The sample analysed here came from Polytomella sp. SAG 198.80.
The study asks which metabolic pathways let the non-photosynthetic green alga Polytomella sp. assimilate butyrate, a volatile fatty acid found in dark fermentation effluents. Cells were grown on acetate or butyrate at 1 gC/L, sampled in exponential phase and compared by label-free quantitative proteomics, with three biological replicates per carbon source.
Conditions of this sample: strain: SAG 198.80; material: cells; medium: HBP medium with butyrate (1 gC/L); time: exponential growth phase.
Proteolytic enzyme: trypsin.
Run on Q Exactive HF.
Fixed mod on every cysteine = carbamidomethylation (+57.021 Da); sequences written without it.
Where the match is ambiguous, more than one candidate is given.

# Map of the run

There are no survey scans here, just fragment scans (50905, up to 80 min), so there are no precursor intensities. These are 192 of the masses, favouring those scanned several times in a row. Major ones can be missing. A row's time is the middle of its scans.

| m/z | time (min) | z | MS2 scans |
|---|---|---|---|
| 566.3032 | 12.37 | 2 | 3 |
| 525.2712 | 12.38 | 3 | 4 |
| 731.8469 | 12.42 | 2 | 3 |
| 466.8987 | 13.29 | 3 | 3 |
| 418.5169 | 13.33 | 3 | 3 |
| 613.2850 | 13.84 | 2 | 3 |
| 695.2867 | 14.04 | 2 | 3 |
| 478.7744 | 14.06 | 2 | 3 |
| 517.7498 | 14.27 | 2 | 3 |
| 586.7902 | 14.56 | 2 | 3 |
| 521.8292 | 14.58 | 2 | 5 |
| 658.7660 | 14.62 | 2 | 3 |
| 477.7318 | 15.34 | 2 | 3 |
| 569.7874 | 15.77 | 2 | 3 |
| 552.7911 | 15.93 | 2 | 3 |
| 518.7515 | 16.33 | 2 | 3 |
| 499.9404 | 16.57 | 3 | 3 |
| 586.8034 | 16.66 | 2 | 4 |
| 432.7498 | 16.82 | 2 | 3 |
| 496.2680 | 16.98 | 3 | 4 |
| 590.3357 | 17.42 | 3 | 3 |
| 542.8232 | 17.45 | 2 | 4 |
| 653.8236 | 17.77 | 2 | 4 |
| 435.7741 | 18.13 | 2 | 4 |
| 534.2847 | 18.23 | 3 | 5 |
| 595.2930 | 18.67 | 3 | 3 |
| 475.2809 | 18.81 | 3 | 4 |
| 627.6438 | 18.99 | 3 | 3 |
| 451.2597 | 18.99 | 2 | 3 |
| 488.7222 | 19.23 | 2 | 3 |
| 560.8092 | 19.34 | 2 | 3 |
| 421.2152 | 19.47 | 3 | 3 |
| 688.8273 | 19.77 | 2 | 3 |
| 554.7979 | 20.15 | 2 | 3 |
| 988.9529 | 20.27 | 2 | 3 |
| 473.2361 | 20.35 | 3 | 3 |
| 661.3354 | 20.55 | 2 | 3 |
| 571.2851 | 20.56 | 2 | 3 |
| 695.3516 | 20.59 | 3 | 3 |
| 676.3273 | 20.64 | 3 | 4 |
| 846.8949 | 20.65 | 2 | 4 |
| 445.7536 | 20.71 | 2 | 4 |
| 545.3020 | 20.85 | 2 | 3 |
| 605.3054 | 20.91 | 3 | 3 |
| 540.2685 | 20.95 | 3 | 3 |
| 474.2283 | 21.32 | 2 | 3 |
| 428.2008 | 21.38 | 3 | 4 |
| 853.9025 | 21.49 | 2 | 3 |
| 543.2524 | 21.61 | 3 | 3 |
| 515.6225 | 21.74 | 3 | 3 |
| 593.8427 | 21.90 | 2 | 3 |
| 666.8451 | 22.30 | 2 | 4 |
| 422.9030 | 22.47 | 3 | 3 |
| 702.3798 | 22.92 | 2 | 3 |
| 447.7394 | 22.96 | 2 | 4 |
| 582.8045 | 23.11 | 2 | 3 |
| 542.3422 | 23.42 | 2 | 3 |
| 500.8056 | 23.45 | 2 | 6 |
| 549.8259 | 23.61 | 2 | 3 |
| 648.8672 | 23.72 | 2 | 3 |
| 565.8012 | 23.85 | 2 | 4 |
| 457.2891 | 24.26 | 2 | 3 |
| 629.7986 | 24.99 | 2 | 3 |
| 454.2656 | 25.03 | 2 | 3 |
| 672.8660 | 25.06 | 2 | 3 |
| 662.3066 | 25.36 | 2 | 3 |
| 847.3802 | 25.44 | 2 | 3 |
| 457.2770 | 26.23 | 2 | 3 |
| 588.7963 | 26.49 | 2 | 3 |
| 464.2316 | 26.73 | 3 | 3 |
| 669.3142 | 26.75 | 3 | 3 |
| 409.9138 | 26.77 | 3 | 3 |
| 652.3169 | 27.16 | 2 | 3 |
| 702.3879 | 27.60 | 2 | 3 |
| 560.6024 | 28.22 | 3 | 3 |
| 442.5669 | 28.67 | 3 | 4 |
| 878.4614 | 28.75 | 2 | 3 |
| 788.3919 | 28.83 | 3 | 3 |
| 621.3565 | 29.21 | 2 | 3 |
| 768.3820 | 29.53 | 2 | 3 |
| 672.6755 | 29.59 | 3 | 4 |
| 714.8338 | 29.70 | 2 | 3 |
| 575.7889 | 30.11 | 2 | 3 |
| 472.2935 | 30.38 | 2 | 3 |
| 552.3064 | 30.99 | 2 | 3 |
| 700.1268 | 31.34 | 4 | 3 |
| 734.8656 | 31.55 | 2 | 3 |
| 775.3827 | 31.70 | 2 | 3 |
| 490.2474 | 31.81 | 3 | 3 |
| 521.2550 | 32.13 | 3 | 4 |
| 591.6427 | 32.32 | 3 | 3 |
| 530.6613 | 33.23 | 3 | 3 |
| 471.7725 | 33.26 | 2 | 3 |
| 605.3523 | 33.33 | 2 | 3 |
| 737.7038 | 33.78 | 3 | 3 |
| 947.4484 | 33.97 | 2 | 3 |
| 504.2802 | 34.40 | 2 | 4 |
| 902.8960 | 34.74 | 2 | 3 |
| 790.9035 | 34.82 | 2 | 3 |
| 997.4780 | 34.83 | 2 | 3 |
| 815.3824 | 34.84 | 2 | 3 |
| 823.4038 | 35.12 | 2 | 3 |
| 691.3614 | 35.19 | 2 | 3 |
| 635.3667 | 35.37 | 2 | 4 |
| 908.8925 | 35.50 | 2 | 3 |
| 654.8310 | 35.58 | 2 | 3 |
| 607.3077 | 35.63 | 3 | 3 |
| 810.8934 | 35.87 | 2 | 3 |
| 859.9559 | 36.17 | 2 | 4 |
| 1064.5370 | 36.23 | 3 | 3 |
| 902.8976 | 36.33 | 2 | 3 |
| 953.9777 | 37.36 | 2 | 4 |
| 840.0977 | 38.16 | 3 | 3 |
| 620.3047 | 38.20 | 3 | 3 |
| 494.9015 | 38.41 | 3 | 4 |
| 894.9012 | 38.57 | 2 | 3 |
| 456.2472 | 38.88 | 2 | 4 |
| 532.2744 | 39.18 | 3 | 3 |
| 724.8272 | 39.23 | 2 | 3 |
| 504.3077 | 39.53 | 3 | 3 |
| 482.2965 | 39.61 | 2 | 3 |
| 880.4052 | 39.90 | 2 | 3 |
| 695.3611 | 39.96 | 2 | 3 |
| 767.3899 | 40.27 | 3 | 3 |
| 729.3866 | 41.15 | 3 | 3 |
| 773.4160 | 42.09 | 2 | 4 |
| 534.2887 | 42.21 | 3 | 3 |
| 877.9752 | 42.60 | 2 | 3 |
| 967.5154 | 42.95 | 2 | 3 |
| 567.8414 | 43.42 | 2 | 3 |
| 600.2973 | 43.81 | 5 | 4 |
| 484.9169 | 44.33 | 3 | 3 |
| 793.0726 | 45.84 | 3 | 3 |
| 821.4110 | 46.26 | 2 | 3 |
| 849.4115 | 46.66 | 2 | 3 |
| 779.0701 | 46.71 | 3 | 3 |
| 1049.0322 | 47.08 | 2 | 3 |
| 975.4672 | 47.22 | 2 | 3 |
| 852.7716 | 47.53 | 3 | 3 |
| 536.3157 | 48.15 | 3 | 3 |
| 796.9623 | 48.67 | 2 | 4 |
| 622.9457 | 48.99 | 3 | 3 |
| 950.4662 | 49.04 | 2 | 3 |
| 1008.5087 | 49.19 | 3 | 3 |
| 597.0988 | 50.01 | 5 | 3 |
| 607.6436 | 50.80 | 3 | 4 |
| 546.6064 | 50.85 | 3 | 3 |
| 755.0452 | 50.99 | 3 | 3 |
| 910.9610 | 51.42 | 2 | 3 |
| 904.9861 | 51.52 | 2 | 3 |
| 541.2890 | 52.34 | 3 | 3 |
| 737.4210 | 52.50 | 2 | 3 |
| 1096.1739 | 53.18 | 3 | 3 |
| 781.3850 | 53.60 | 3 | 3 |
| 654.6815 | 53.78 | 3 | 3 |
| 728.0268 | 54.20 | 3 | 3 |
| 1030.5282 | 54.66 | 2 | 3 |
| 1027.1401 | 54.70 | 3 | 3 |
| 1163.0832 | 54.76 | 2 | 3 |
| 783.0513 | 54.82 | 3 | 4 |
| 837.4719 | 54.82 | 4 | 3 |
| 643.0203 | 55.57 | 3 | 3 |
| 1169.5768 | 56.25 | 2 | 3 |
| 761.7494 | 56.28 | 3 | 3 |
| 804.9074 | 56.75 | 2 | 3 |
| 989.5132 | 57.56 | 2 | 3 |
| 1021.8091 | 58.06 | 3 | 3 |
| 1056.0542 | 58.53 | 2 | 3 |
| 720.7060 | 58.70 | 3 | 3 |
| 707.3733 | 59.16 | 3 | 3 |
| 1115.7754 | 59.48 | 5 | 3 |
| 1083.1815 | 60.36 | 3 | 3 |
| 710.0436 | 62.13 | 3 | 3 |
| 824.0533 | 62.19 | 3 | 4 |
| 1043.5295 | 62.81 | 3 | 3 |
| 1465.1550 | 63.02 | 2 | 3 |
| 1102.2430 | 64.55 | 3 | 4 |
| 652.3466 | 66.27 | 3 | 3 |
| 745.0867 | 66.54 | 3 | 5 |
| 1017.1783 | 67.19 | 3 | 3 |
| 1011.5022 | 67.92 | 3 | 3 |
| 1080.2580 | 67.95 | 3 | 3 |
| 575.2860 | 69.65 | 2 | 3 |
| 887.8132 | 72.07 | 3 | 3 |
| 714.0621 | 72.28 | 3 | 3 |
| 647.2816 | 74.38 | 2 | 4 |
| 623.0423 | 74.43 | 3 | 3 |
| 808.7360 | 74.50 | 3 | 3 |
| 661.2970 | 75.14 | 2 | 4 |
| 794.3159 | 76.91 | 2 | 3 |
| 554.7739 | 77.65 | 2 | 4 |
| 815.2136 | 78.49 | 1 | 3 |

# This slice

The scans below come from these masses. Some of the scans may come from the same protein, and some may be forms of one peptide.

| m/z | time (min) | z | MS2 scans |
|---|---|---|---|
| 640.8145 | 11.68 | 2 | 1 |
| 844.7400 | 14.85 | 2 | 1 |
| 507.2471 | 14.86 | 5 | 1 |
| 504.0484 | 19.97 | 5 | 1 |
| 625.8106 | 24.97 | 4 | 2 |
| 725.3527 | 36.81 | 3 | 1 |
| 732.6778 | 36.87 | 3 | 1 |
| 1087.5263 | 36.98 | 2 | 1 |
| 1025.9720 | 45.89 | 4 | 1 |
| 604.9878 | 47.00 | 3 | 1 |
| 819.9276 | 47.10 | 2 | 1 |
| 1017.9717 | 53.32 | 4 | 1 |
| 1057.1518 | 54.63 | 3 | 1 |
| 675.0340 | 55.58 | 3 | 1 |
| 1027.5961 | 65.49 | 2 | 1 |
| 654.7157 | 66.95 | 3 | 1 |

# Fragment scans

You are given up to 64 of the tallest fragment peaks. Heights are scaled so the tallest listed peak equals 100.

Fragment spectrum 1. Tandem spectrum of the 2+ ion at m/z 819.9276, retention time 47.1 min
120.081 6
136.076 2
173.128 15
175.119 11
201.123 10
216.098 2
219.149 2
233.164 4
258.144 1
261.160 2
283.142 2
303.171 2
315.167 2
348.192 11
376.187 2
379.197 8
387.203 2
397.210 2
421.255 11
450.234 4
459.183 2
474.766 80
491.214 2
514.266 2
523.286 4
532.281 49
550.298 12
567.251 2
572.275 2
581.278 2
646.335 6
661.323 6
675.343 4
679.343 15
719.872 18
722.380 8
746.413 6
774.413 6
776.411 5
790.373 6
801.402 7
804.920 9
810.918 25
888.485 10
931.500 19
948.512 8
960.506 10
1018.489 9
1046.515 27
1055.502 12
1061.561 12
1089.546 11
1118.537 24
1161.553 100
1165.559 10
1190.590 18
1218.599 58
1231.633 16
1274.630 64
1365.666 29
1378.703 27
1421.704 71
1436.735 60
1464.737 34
What it could be:
1) SIFIDDLREEFVR, 99%
Annotation: immonium F (120.081), a(2) (173.128), y(1) (175.119), b(2) (201.123), IF-CO internal (233.164), IF internal (261.160), b(3) (348.192), FID internal (376.187), y(3) (421.255), y(7)^2+ (474.766), FIDD internal (491.214), y(8)^2+ (532.281), y(4) (550.298), y(9)-NH3^2+ (581.278), y(10)^2+ (646.335), y(5)-H2O (661.323), y(5) (679.343), y(11)^2+ (719.872), y(12)^2+ (776.411), precursor-H2O^2+ (810.918), y(7)-NH3 (931.500), b(8) (960.506), y(9)-NH3 (1161.553), b(10) (1218.599), y(10)-NH3 (1274.630), b(11) (1365.666), y(11)-NH3 (1421.704), a(12) (1436.735), b(12) (1464.737)

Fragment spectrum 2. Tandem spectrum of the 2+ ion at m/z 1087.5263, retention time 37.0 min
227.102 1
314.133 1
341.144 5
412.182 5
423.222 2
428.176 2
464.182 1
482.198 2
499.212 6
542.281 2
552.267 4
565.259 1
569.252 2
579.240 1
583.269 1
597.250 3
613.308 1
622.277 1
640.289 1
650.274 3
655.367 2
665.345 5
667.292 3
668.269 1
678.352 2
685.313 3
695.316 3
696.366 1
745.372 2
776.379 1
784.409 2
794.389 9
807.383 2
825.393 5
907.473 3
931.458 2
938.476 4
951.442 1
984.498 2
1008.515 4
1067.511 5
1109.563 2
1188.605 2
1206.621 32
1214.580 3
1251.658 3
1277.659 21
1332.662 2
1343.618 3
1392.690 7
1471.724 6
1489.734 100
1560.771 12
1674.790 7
What it could be:
1) SVSPENAPDAPTTIEIEFEK, 99%
Annotation: PE internal (227.102), SPE internal (314.133), PEN internal (341.144), PENA internal (412.182), y(3) (423.222), SPEN internal (428.176), PTTIE internal (542.281), y(4) (552.267), PDAPTT internal (583.269), b(6)-NH3 (597.250), PTTIEI internal (655.367), y(5) (665.345), b(7) (685.313), y(13)^2+ (745.372), y(6)-H2O (776.379), y(6) (794.389), y(7) (907.473), y(8) (1008.515), y(9) (1109.563), y(10)-H2O (1188.605), y(10) (1206.621), y(11) (1277.659), y(12) (1392.690), y(13)-H2O (1471.724), y(13) (1489.734), y(14) (1560.771)

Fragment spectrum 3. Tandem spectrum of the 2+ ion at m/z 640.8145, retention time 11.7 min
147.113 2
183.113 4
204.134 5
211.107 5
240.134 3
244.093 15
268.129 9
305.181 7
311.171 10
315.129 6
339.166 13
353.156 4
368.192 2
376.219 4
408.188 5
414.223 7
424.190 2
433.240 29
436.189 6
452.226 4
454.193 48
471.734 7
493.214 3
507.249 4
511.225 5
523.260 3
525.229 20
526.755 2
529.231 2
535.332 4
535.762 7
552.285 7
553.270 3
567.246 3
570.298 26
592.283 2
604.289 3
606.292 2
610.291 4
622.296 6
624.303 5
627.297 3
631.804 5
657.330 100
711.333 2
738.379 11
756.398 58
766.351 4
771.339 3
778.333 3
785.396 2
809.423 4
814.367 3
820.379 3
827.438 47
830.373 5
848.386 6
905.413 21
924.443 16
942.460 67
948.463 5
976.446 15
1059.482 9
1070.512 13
What it could be:
1) [-17.0265]-QVGADAVSHGATGK, 99%
Annotation: y(1) (147.113), a(2) (183.113), y(2) (204.134), b(2) (211.107), a(3) (240.134), GAD internal (244.093), b(3) (268.129), y(3) (305.181), a(4) (311.171), GADA internal (315.129), b(4) (339.166), SHGA internal (353.156), y(4) (376.219), y(9)^2+ (414.223), y(5) (433.240), b(5) (454.193), y(10)^2+ (471.734), y(11)^2+ (507.249), b(6) (525.229), y(12)-H2O^2+ (526.755), y(12)^2+ (535.762), y(6)-H2O (552.285), y(6)-NH3 (553.270), y(6) (570.298), b(7)-H2O (606.292), b(7) (624.303), precursor-H2O^2+ (631.804), y(7) (657.330), b(8) (711.333), y(8) (756.398), y(9)-H2O (809.423), y(9) (827.438), b(9)-H2O (830.373), b(9) (848.386), b(10) (905.413), y(10)-H2O (924.443), y(10) (942.460), b(11) (976.446), b(12)-H2O (1059.482), y(12) (1070.512)

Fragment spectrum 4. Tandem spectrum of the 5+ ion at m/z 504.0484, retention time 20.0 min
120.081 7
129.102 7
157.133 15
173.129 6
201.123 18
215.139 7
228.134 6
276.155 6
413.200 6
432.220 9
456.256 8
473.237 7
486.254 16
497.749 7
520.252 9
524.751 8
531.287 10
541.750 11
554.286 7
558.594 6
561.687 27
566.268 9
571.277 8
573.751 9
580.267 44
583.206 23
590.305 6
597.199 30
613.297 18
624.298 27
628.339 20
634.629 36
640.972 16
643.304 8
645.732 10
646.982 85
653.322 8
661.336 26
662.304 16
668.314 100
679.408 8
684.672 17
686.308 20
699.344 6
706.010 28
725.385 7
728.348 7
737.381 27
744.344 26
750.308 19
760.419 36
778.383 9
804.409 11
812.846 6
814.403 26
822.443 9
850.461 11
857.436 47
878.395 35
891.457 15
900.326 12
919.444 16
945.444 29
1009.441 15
What it could be:
1) AIESITLDREEIHMKDDM[+15.9949]TPR, 90%
Annotation: a(2) (157.133), y(4)-CH4SO (456.256), y(4) (520.252), y(13)^3+ (558.594), y(9)^2+ (573.751), y(15)^3+ (634.629), y(16)^3+ (668.314), y(11)-NH3^2+ (686.308), y(17)^3+ (706.010), y(6) (750.308), y(7)-CH4SO (814.403), y(7) (878.395), y(8)-CH4SO (945.444), y(8) (1009.441)

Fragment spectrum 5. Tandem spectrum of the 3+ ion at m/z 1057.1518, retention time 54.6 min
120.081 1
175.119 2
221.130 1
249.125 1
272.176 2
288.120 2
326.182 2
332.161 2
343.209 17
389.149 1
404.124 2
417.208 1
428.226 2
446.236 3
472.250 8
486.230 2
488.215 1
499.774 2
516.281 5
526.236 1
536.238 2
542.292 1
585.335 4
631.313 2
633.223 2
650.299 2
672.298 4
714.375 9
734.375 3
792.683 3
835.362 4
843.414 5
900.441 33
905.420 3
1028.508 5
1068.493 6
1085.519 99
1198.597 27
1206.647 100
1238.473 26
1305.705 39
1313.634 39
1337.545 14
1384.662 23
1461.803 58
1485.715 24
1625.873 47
What it could be:
1) WLQDEYNCEVVTFTADLGQGEELEPAR, 99%
Annotation: immonium F (120.081), y(1) (175.119), TF-CO internal (221.130), TF internal (249.125), a(2) (272.176), TAD internal (288.120), y(3)-NH3 (326.182), y(3) (343.209), CEV internal (389.149), NCE internal (404.124), b(3) (428.226), y(4) (472.250), CEVV internal (488.215), y(5) (585.335), b(5) (672.298), y(6) (714.375), b(6) (835.362), y(7) (843.414), y(8) (900.441), y(9) (1028.508), y(10)-NH3 (1068.493), y(10) (1085.519), y(11) (1198.597), b(9) (1238.473), y(12) (1313.634), b(10) (1337.545), y(13) (1384.662), y(14) (1485.715)

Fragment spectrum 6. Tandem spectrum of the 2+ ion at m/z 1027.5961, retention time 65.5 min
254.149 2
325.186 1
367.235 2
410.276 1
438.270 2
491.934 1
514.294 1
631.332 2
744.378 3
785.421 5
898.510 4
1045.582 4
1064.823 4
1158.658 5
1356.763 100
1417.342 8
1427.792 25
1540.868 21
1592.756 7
What it could be:
1) LFPGVLAPTLFLGPLAASGGR, 90%
Annotation: PGV internal (254.149), PGVL internal (367.235), PGVLA internal (438.270), b(5) (514.294), y(9) (785.421), y(10) (898.510), y(11) (1045.582), y(12) (1158.658), y(14) (1356.763), y(15) (1427.792), y(16) (1540.868)

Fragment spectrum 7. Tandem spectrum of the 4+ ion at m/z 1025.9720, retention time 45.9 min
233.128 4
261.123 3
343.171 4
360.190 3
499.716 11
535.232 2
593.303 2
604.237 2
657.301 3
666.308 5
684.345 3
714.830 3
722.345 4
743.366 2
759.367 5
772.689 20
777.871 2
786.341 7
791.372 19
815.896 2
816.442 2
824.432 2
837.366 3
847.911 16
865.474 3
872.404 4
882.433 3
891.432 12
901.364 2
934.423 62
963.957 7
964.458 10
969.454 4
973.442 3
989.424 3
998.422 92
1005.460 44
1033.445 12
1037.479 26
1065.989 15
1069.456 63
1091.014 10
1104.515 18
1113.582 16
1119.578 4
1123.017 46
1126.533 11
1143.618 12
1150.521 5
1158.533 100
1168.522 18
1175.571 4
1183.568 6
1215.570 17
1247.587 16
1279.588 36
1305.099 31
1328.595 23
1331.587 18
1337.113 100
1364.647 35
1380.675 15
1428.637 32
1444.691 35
What it could be:
1) RGEPPFSM[+15.9949]DANLLHISYEGNALEDPYVAPDESM[+15.9949]FTR, 99%
Annotation: PY-CO internal (233.128), PY internal (261.123), b(3) (343.171), PYV internal (360.190), y(8)^2+ (499.716), y(9)^2+ (535.232), y(5)-CH4SO (593.303), y(5) (657.301), b(12)^2+ (666.308), b(6) (684.345), y(12)^2+ (714.830), y(6)-CH4SO (722.345), b(21)^3+ (772.689), y(6) (786.341), b(14)^2+ (791.372), y(7)-CH4SO (837.366), b(15)^2+ (847.911), b(16)-H2O^2+ (882.433), b(16)^2+ (891.432), y(7) (901.364), y(8)-CH4SO (934.423), b(17)-H2O^2+ (963.957), b(17)-NH3^2+ (964.458), y(8) (998.422), y(18)-H2O^2+ (1005.460), b(9) (1033.445), b(18)^2+ (1037.479), b(19)^2+ (1065.989), y(9) (1069.456), b(20)^2+ (1123.017), y(10)-H2O (1150.521), b(21)^2+ (1158.533), y(10) (1168.522), b(23)^2+ (1279.588), b(24)-NH3^2+ (1328.595), b(12) (1331.587), b(24)^2+ (1337.113), y(12)-CH4SO (1364.647), b(13)-CH4SO (1380.675), y(12) (1428.637), b(13) (1444.691)

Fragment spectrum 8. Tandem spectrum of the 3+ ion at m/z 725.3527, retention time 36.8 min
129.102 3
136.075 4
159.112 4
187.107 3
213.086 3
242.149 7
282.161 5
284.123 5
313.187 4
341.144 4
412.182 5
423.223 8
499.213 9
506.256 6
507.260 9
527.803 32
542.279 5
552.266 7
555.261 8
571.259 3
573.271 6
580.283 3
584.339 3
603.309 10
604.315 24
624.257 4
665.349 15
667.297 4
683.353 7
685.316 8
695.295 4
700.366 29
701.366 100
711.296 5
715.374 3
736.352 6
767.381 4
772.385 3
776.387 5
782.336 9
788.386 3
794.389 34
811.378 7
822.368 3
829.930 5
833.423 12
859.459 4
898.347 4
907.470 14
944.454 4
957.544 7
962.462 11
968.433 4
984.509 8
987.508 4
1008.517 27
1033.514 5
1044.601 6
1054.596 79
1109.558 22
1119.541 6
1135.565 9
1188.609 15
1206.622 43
Same neutral mass as scan 2, in a different charge state and at about the same time. Shared peaks include that scan's y(3), y(4), y(5), y(6), y(7), y(8), y(9) and y(10).
What it could be:
1) SVSPENAPDAPTTIEIEFEK, 99%
Annotation: y(1)-H2O (129.102), a(2) (159.112), b(2) (187.107), APD internal (284.123), PEN internal (341.144), PENA internal (412.182), y(3) (423.223), PTTIE internal (542.279), y(4) (552.266), PENAPD internal (624.257), y(5) (665.349), b(7)-H2O (667.297), b(7) (685.316), y(14)-NH3^2+ (772.385), y(6)-H2O (776.387), y(6) (794.389), y(7) (907.470), b(10) (968.433), y(8) (1008.517), y(9) (1109.558), y(10)-H2O (1188.609), y(10) (1206.622)

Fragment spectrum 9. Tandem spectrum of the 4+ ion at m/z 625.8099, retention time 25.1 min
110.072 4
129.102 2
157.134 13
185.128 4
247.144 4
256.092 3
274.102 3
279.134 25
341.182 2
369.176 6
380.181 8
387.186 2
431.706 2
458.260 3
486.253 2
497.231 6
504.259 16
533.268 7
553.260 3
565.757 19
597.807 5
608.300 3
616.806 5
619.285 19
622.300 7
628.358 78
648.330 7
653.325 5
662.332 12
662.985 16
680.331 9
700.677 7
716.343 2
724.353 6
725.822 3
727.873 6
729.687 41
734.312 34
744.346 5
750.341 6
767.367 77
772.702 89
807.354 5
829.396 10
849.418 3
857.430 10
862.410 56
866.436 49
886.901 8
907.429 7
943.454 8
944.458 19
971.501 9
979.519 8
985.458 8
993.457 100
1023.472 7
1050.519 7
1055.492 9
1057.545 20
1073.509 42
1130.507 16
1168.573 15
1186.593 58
Against scan 4, the neutral mass is about 16.00 Da lighter. Moved by the same mass, divided by the ion's charge: scan 4's y(4) to 504.259, y(6) to 734.312, y(7) to 862.410, y(8) to 993.457, y(9)^2+ to 565.757.
What it could be:
1) AIESITLDREEIHMKDDMTPR, 99%
Annotation: immonium H (110.072), a(2) (157.134), b(2) (185.128), y(7)^2+ (431.706), y(4)-H2O (486.253), y(8)^2+ (497.231), y(4) (504.259), y(13)^3+ (553.260), y(9)^2+ (565.757), y(5) (619.285), y(10)^2+ (622.300), y(16)^3+ (662.985), y(17)^3+ (700.677), y(18)^3+ (729.687), y(6) (734.312), y(19)^3+ (772.702), y(13)^2+ (829.396), y(7) (862.410), y(14)^2+ (886.901), y(15)^2+ (943.454), y(16)-NH3^2+ (985.458), y(8) (993.457), y(17)^2+ (1050.519), b(18)-H2O^2+ (1055.492), y(9) (1130.507)

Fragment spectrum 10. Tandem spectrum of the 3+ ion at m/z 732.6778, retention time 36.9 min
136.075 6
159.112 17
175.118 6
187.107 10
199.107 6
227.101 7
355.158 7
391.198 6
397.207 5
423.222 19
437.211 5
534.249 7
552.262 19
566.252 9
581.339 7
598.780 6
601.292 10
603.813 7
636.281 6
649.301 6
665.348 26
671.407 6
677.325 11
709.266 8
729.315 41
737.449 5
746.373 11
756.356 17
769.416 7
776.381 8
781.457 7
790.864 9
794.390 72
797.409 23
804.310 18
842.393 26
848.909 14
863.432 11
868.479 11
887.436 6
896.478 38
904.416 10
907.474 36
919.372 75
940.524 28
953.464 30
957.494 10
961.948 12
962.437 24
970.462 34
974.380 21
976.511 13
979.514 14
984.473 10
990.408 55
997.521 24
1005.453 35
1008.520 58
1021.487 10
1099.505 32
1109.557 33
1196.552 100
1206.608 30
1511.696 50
Compared with scan 2, this peptide measures about 21.97 Da heavier. Recurring here: scan 2's y(3), y(4), y(5), y(6), y(7), y(8), y(9) and y(10). Shifted by that mass, divided by the ion's charge: that scan's y(13)^2+ to 756.356.
What it could be:
1) SVSPENAPDAPTTIEIEFEK and a sodium ion in place of a proton (+21.982 Da), position not fixed by the fragments, 90%
Annotation: a(2) (159.112), b(2) (187.107), PT internal (199.107), PE internal (227.101), y(3) (423.222), y(4)-H2O (534.249), y(4) (552.262), y(10)^2+ (603.813), y(5) (665.348), y(13)^2+ (756.356), y(6)-H2O (776.381), y(6) (794.390), y(15)^2+ (848.909), y(16)-H2O^2+ (904.416), y(7) (907.474), b(9) (919.372), y(17)^2+ (961.948), b(10) (990.408), y(18)^2+ (1005.453), y(8) (1008.520), y(9) (1109.557), y(10) (1206.608)

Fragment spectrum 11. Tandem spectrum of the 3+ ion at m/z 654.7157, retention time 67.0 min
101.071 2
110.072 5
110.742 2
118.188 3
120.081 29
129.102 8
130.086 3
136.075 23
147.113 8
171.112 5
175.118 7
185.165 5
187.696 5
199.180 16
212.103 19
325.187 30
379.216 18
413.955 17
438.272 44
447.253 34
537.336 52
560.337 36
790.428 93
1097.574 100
What it could be:
1) LLPNLLVVYFTEIGATAK, 90%
Annotation: immonium F (120.081), y(1)-H2O (129.102), y(1)-NH3 (130.086), immonium Y (136.075), y(1) (147.113), IG internal (171.112), a(2) (199.180), PN internal (212.103), LPN internal (325.187), b(4) (438.272), y(5) (447.253), PNLLV internal (537.336), y(6) (560.337), y(8) (790.428)

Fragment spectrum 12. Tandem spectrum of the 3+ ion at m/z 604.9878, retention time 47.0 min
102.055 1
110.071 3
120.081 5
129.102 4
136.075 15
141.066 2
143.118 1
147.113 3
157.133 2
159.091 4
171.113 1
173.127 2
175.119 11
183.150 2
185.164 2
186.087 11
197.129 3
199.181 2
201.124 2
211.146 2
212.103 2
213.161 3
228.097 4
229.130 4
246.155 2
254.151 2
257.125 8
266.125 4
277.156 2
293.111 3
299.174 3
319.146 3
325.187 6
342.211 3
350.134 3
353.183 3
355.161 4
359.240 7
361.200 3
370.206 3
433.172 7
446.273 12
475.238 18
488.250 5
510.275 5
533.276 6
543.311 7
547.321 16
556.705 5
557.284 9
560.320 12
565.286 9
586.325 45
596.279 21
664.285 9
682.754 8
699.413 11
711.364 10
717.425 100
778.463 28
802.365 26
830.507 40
What it could be:
1) ANALYEGTYLLGTSIAR, 99%
Annotation: immonium E (102.055), immonium Y (136.075), LG-CO internal (143.118), LG internal (171.113), SI-CO internal (173.127), y(1) (175.119), b(2) (186.087), SI internal (201.124), a(3) (229.130), y(2) (246.155), b(3) (257.125), LY internal (277.156), YE internal (293.111), NAL internal (299.174), y(3)-NH3 (342.211), YEG internal (350.134), b(4)-NH3 (353.183), y(3) (359.240), b(4) (370.206), y(4) (446.273), b(5) (533.276), y(5) (547.321), y(6)-H2O (586.325), y(7)-H2O (699.413), y(7) (717.425), b(8)-H2O (802.365), y(8) (830.507)

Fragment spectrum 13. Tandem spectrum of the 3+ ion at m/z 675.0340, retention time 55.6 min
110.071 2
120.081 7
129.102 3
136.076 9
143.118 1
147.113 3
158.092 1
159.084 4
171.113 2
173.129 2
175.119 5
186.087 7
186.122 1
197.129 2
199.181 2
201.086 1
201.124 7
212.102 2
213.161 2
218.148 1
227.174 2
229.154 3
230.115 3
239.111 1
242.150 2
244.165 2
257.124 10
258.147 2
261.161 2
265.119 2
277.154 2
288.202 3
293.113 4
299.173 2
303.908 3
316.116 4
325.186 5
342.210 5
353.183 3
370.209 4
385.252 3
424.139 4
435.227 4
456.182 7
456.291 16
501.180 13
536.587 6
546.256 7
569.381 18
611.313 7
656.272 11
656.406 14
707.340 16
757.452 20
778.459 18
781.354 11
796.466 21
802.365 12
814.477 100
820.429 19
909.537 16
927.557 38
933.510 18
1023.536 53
Relative to scan 12, this peptide measures about 210.14 Da heavier. The peaks in common include scan 12's b(2), b(3) and b(4). Shifted by that mass: scan 12's y(1) to 385.252 (y(3) here), y(2) to 456.291 (y(4) here), y(3) to 569.381 (y(5) here), y(4) to 656.406 (y(6) here), y(5) to 757.452 (y(7) here).
What it could be:
1) ANALYEGTYLLGTSIARPL, 99%
Annotation: immonium Y (136.076), LG-CO internal (143.118), a(2) (158.092), LG internal (171.113), SI-CO internal (173.129), b(2) (186.087), LL-CO internal (199.181), SI internal (201.124), LL internal (227.174), y(2) (229.154), b(3)-H2O (239.111), b(3) (257.124), TY internal (265.119), LY internal (277.154), YE internal (293.113), a(4) (342.210), b(4)-NH3 (353.183), b(4) (370.209), y(3) (385.252), y(4) (456.291), y(5) (569.381), y(6) (656.406), y(7) (757.452), y(8)-H2O (796.466), b(8)-H2O (802.365), y(8) (814.477), y(9) (927.557)

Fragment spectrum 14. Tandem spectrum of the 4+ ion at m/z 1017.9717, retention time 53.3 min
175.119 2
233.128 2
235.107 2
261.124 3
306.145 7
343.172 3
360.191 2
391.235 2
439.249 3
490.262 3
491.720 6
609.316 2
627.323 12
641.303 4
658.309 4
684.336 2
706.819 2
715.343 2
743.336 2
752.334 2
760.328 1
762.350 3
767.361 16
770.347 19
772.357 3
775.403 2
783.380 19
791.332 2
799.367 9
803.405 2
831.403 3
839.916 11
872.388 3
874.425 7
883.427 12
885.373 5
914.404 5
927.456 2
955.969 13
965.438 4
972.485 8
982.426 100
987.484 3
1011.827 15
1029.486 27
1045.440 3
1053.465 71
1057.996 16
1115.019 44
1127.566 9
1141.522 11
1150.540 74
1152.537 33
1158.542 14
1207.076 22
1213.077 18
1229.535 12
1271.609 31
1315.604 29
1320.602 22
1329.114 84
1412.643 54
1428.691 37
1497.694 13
What it could be:
1) RGEPPFSMDANLLHISYEGNALEDPYVAPDESMFTR, 99%
Annotation: y(1) (175.119), PY-CO internal (233.128), FS internal (235.107), PY internal (261.124), b(3) (343.172), PYV internal (360.191), y(8)^2+ (491.720), y(5) (641.303), b(12)^2+ (658.309), b(6) (684.336), y(12)^2+ (706.819), y(6)-H2O (752.334), b(21)^3+ (767.361), y(6) (770.347), b(14)^2+ (783.380), b(15)-NH3^2+ (831.403), b(15)^2+ (839.916), b(16)-H2O^2+ (874.425), b(16)^2+ (883.427), y(7) (885.373), b(17)-H2O^2+ (955.969), y(8) (982.426), b(18)^2+ (1029.486), y(9) (1053.465), b(19)^2+ (1057.996), b(20)^2+ (1115.019), b(21)-H2O^2+ (1141.522), b(21)^2+ (1150.540), y(10) (1152.537), b(22)^2+ (1207.076), b(23)^2+ (1271.609), b(12) (1315.604), b(24)-NH3^2+ (1320.602), b(24)^2+ (1329.114), y(12) (1412.643), b(13) (1428.691)

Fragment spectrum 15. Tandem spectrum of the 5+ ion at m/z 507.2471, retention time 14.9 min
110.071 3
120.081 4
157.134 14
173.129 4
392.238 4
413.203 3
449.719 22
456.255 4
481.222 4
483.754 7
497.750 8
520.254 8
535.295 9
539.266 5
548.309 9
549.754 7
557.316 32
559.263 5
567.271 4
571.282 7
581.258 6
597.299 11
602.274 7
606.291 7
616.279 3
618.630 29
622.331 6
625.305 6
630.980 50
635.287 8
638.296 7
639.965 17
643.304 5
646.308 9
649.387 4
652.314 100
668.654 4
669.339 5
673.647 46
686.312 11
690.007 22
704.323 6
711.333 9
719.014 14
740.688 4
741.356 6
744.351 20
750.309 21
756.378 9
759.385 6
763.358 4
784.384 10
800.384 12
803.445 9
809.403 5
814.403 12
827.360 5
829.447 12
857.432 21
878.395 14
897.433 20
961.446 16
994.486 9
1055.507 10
Compared with scan 4, this peptide measures about 15.99 Da heavier. Shared peaks include that scan's y(4), y(6) and y(7). Moved by the same mass, divided by the ion's charge: scan 4's y(15)^3+ to 639.965, y(16)^3+ to 673.647.
What it could be:
1) AIESITLDREEIHM[+15.9949]KDDM[+15.9949]TPR, 90%
Annotation: immonium H (110.071), a(2) (157.134), y(4)-CH4SO (456.255), y(4) (520.254), y(5)-CH4SO (571.282), y(14)^3+ (602.274), y(10)-CH4SO^2+ (606.291), y(5) (635.287), y(10)^2+ (638.296), y(15)^3+ (639.965), y(16)^3+ (673.647), y(6)-CH4SO (686.312), y(6) (750.309), y(7)-CH4SO (814.403), y(7) (878.395), y(8)-CH4SO (961.446)

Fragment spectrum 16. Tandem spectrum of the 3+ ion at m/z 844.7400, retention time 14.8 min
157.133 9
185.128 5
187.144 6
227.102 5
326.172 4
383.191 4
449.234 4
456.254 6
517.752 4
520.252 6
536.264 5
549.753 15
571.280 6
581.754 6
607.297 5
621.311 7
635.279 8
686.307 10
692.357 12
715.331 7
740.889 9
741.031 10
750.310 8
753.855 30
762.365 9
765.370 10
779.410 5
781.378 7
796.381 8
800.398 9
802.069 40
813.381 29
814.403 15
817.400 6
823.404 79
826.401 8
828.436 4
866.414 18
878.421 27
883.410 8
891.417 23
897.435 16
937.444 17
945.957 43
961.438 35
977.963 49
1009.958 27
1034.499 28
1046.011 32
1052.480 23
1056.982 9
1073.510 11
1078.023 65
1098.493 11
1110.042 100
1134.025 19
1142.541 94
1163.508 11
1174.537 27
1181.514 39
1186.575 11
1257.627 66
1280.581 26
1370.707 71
Same neutral mass as scan 15, in a different charge state and at about the same time. The peaks in common include scan 15's y(4), y(5) and y(6).
What it could be:
1) AIESITLDREEIHM[+15.9949]KDDM[+15.9949]TPR, 90%
Annotation: a(2) (157.133), b(2) (185.128), b(4)-H2O (383.191), y(4)-CH4SO (456.254), y(4) (520.252), y(9)-CH4SO^2+ (549.753), y(5)-CH4SO (571.280), y(9)^2+ (581.754), y(5) (635.279), y(6)-CH4SO (686.307), y(6) (750.310), y(7)-CH4SO (814.403), precursor-CH4SO^3+ (823.404), y(7) (878.421), y(8)-CH4SO (961.438), y(16)-CH4SO^2+ (977.963), y(16)^2+ (1009.958), y(18)-CH4SO^2+ (1078.023), y(9)-CH4SO (1098.493), y(18)^2+ (1110.042), y(19)-CH4SO^2+ (1142.541), y(19)^2+ (1174.537), b(11) (1257.627), b(12) (1370.707)

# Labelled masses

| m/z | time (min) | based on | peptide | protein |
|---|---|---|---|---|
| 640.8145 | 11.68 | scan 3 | [-17.0265]-QVGADAVSHGATGK | argininosuccinate synthase (A0A7S0YDN8) |
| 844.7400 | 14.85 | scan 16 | AIESITLDREEIHM[+15.9949]KDDM[+15.9949]TPR | argininosuccinate synthase (A0A7S0YDN8) |
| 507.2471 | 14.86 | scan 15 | AIESITLDREEIHM[+15.9949]KDDM[+15.9949]TPR | argininosuccinate synthase (A0A7S0YDN8) |
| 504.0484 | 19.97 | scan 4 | AIESITLDREEIHMKDDM[+15.9949]TPR | argininosuccinate synthase (A0A7S0YDN8) |
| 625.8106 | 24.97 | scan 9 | AIESITLDREEIHMKDDMTPR | argininosuccinate synthase (A0A7S0YDN8) |
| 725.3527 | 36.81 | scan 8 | SVSPENAPDAPTTIEIEFEK | argininosuccinate synthase (A0A7S0YDN8) |
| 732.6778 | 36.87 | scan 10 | SVSPENAPDAPTTIEIEFEK + a sodium ion in place of a proton (+21.982 Da) (site open) | argininosuccinate synthase (A0A7S0YDN8) |
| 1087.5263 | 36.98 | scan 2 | SVSPENAPDAPTTIEIEFEK | argininosuccinate synthase (A0A7S0YDN8) |
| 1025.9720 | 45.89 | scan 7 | RGEPPFSM[+15.9949]DANLLHISYEGNALEDPYVAPDESM[+15.9949]FTR | argininosuccinate synthase (A0A7S0YDN8) |
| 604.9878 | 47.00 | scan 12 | ANALYEGTYLLGTSIAR | argininosuccinate synthase (A0A7S0YDN8) |
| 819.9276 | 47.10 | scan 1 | SIFIDDLREEFVR | argininosuccinate synthase (A0A7S0YDN8) |
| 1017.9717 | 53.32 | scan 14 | RGEPPFSMDANLLHISYEGNALEDPYVAPDESMFTR | argininosuccinate synthase (A0A7S0YDN8) |
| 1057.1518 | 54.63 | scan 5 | WLQDEYNCEVVTFTADLGQGEELEPAR | argininosuccinate synthase (A0A7S0YDN8) |
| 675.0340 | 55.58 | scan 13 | ANALYEGTYLLGTSIARPL | argininosuccinate synthase (A0A7S0YDN8) |
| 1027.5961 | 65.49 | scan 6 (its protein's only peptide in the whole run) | LFPGVLAPTLFLGPLAASGGR | Uncharacterized protein (A0A7S0V787) (rests on one peptide) |
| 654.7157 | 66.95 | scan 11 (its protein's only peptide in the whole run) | LLPNLLVVYFTEIGATAK | DNA-directed RNA polymerase I subunit rpa49 (A0A7S0URT1) (rests on one peptide) |

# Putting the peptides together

- Scans 1, 2, 3, 4, 5, 7, 8, 9, 10, 12, 13, 14, 15 and 16: 8 peptides of argininosuccinate synthase (PPAR00522_LOCUS6991, A0A7S0YDN8, Polytomella parva). These scans cover residues 63-89, 99-111, 120-138, 149-162, 213-268 and 330-350 of its 445 residues.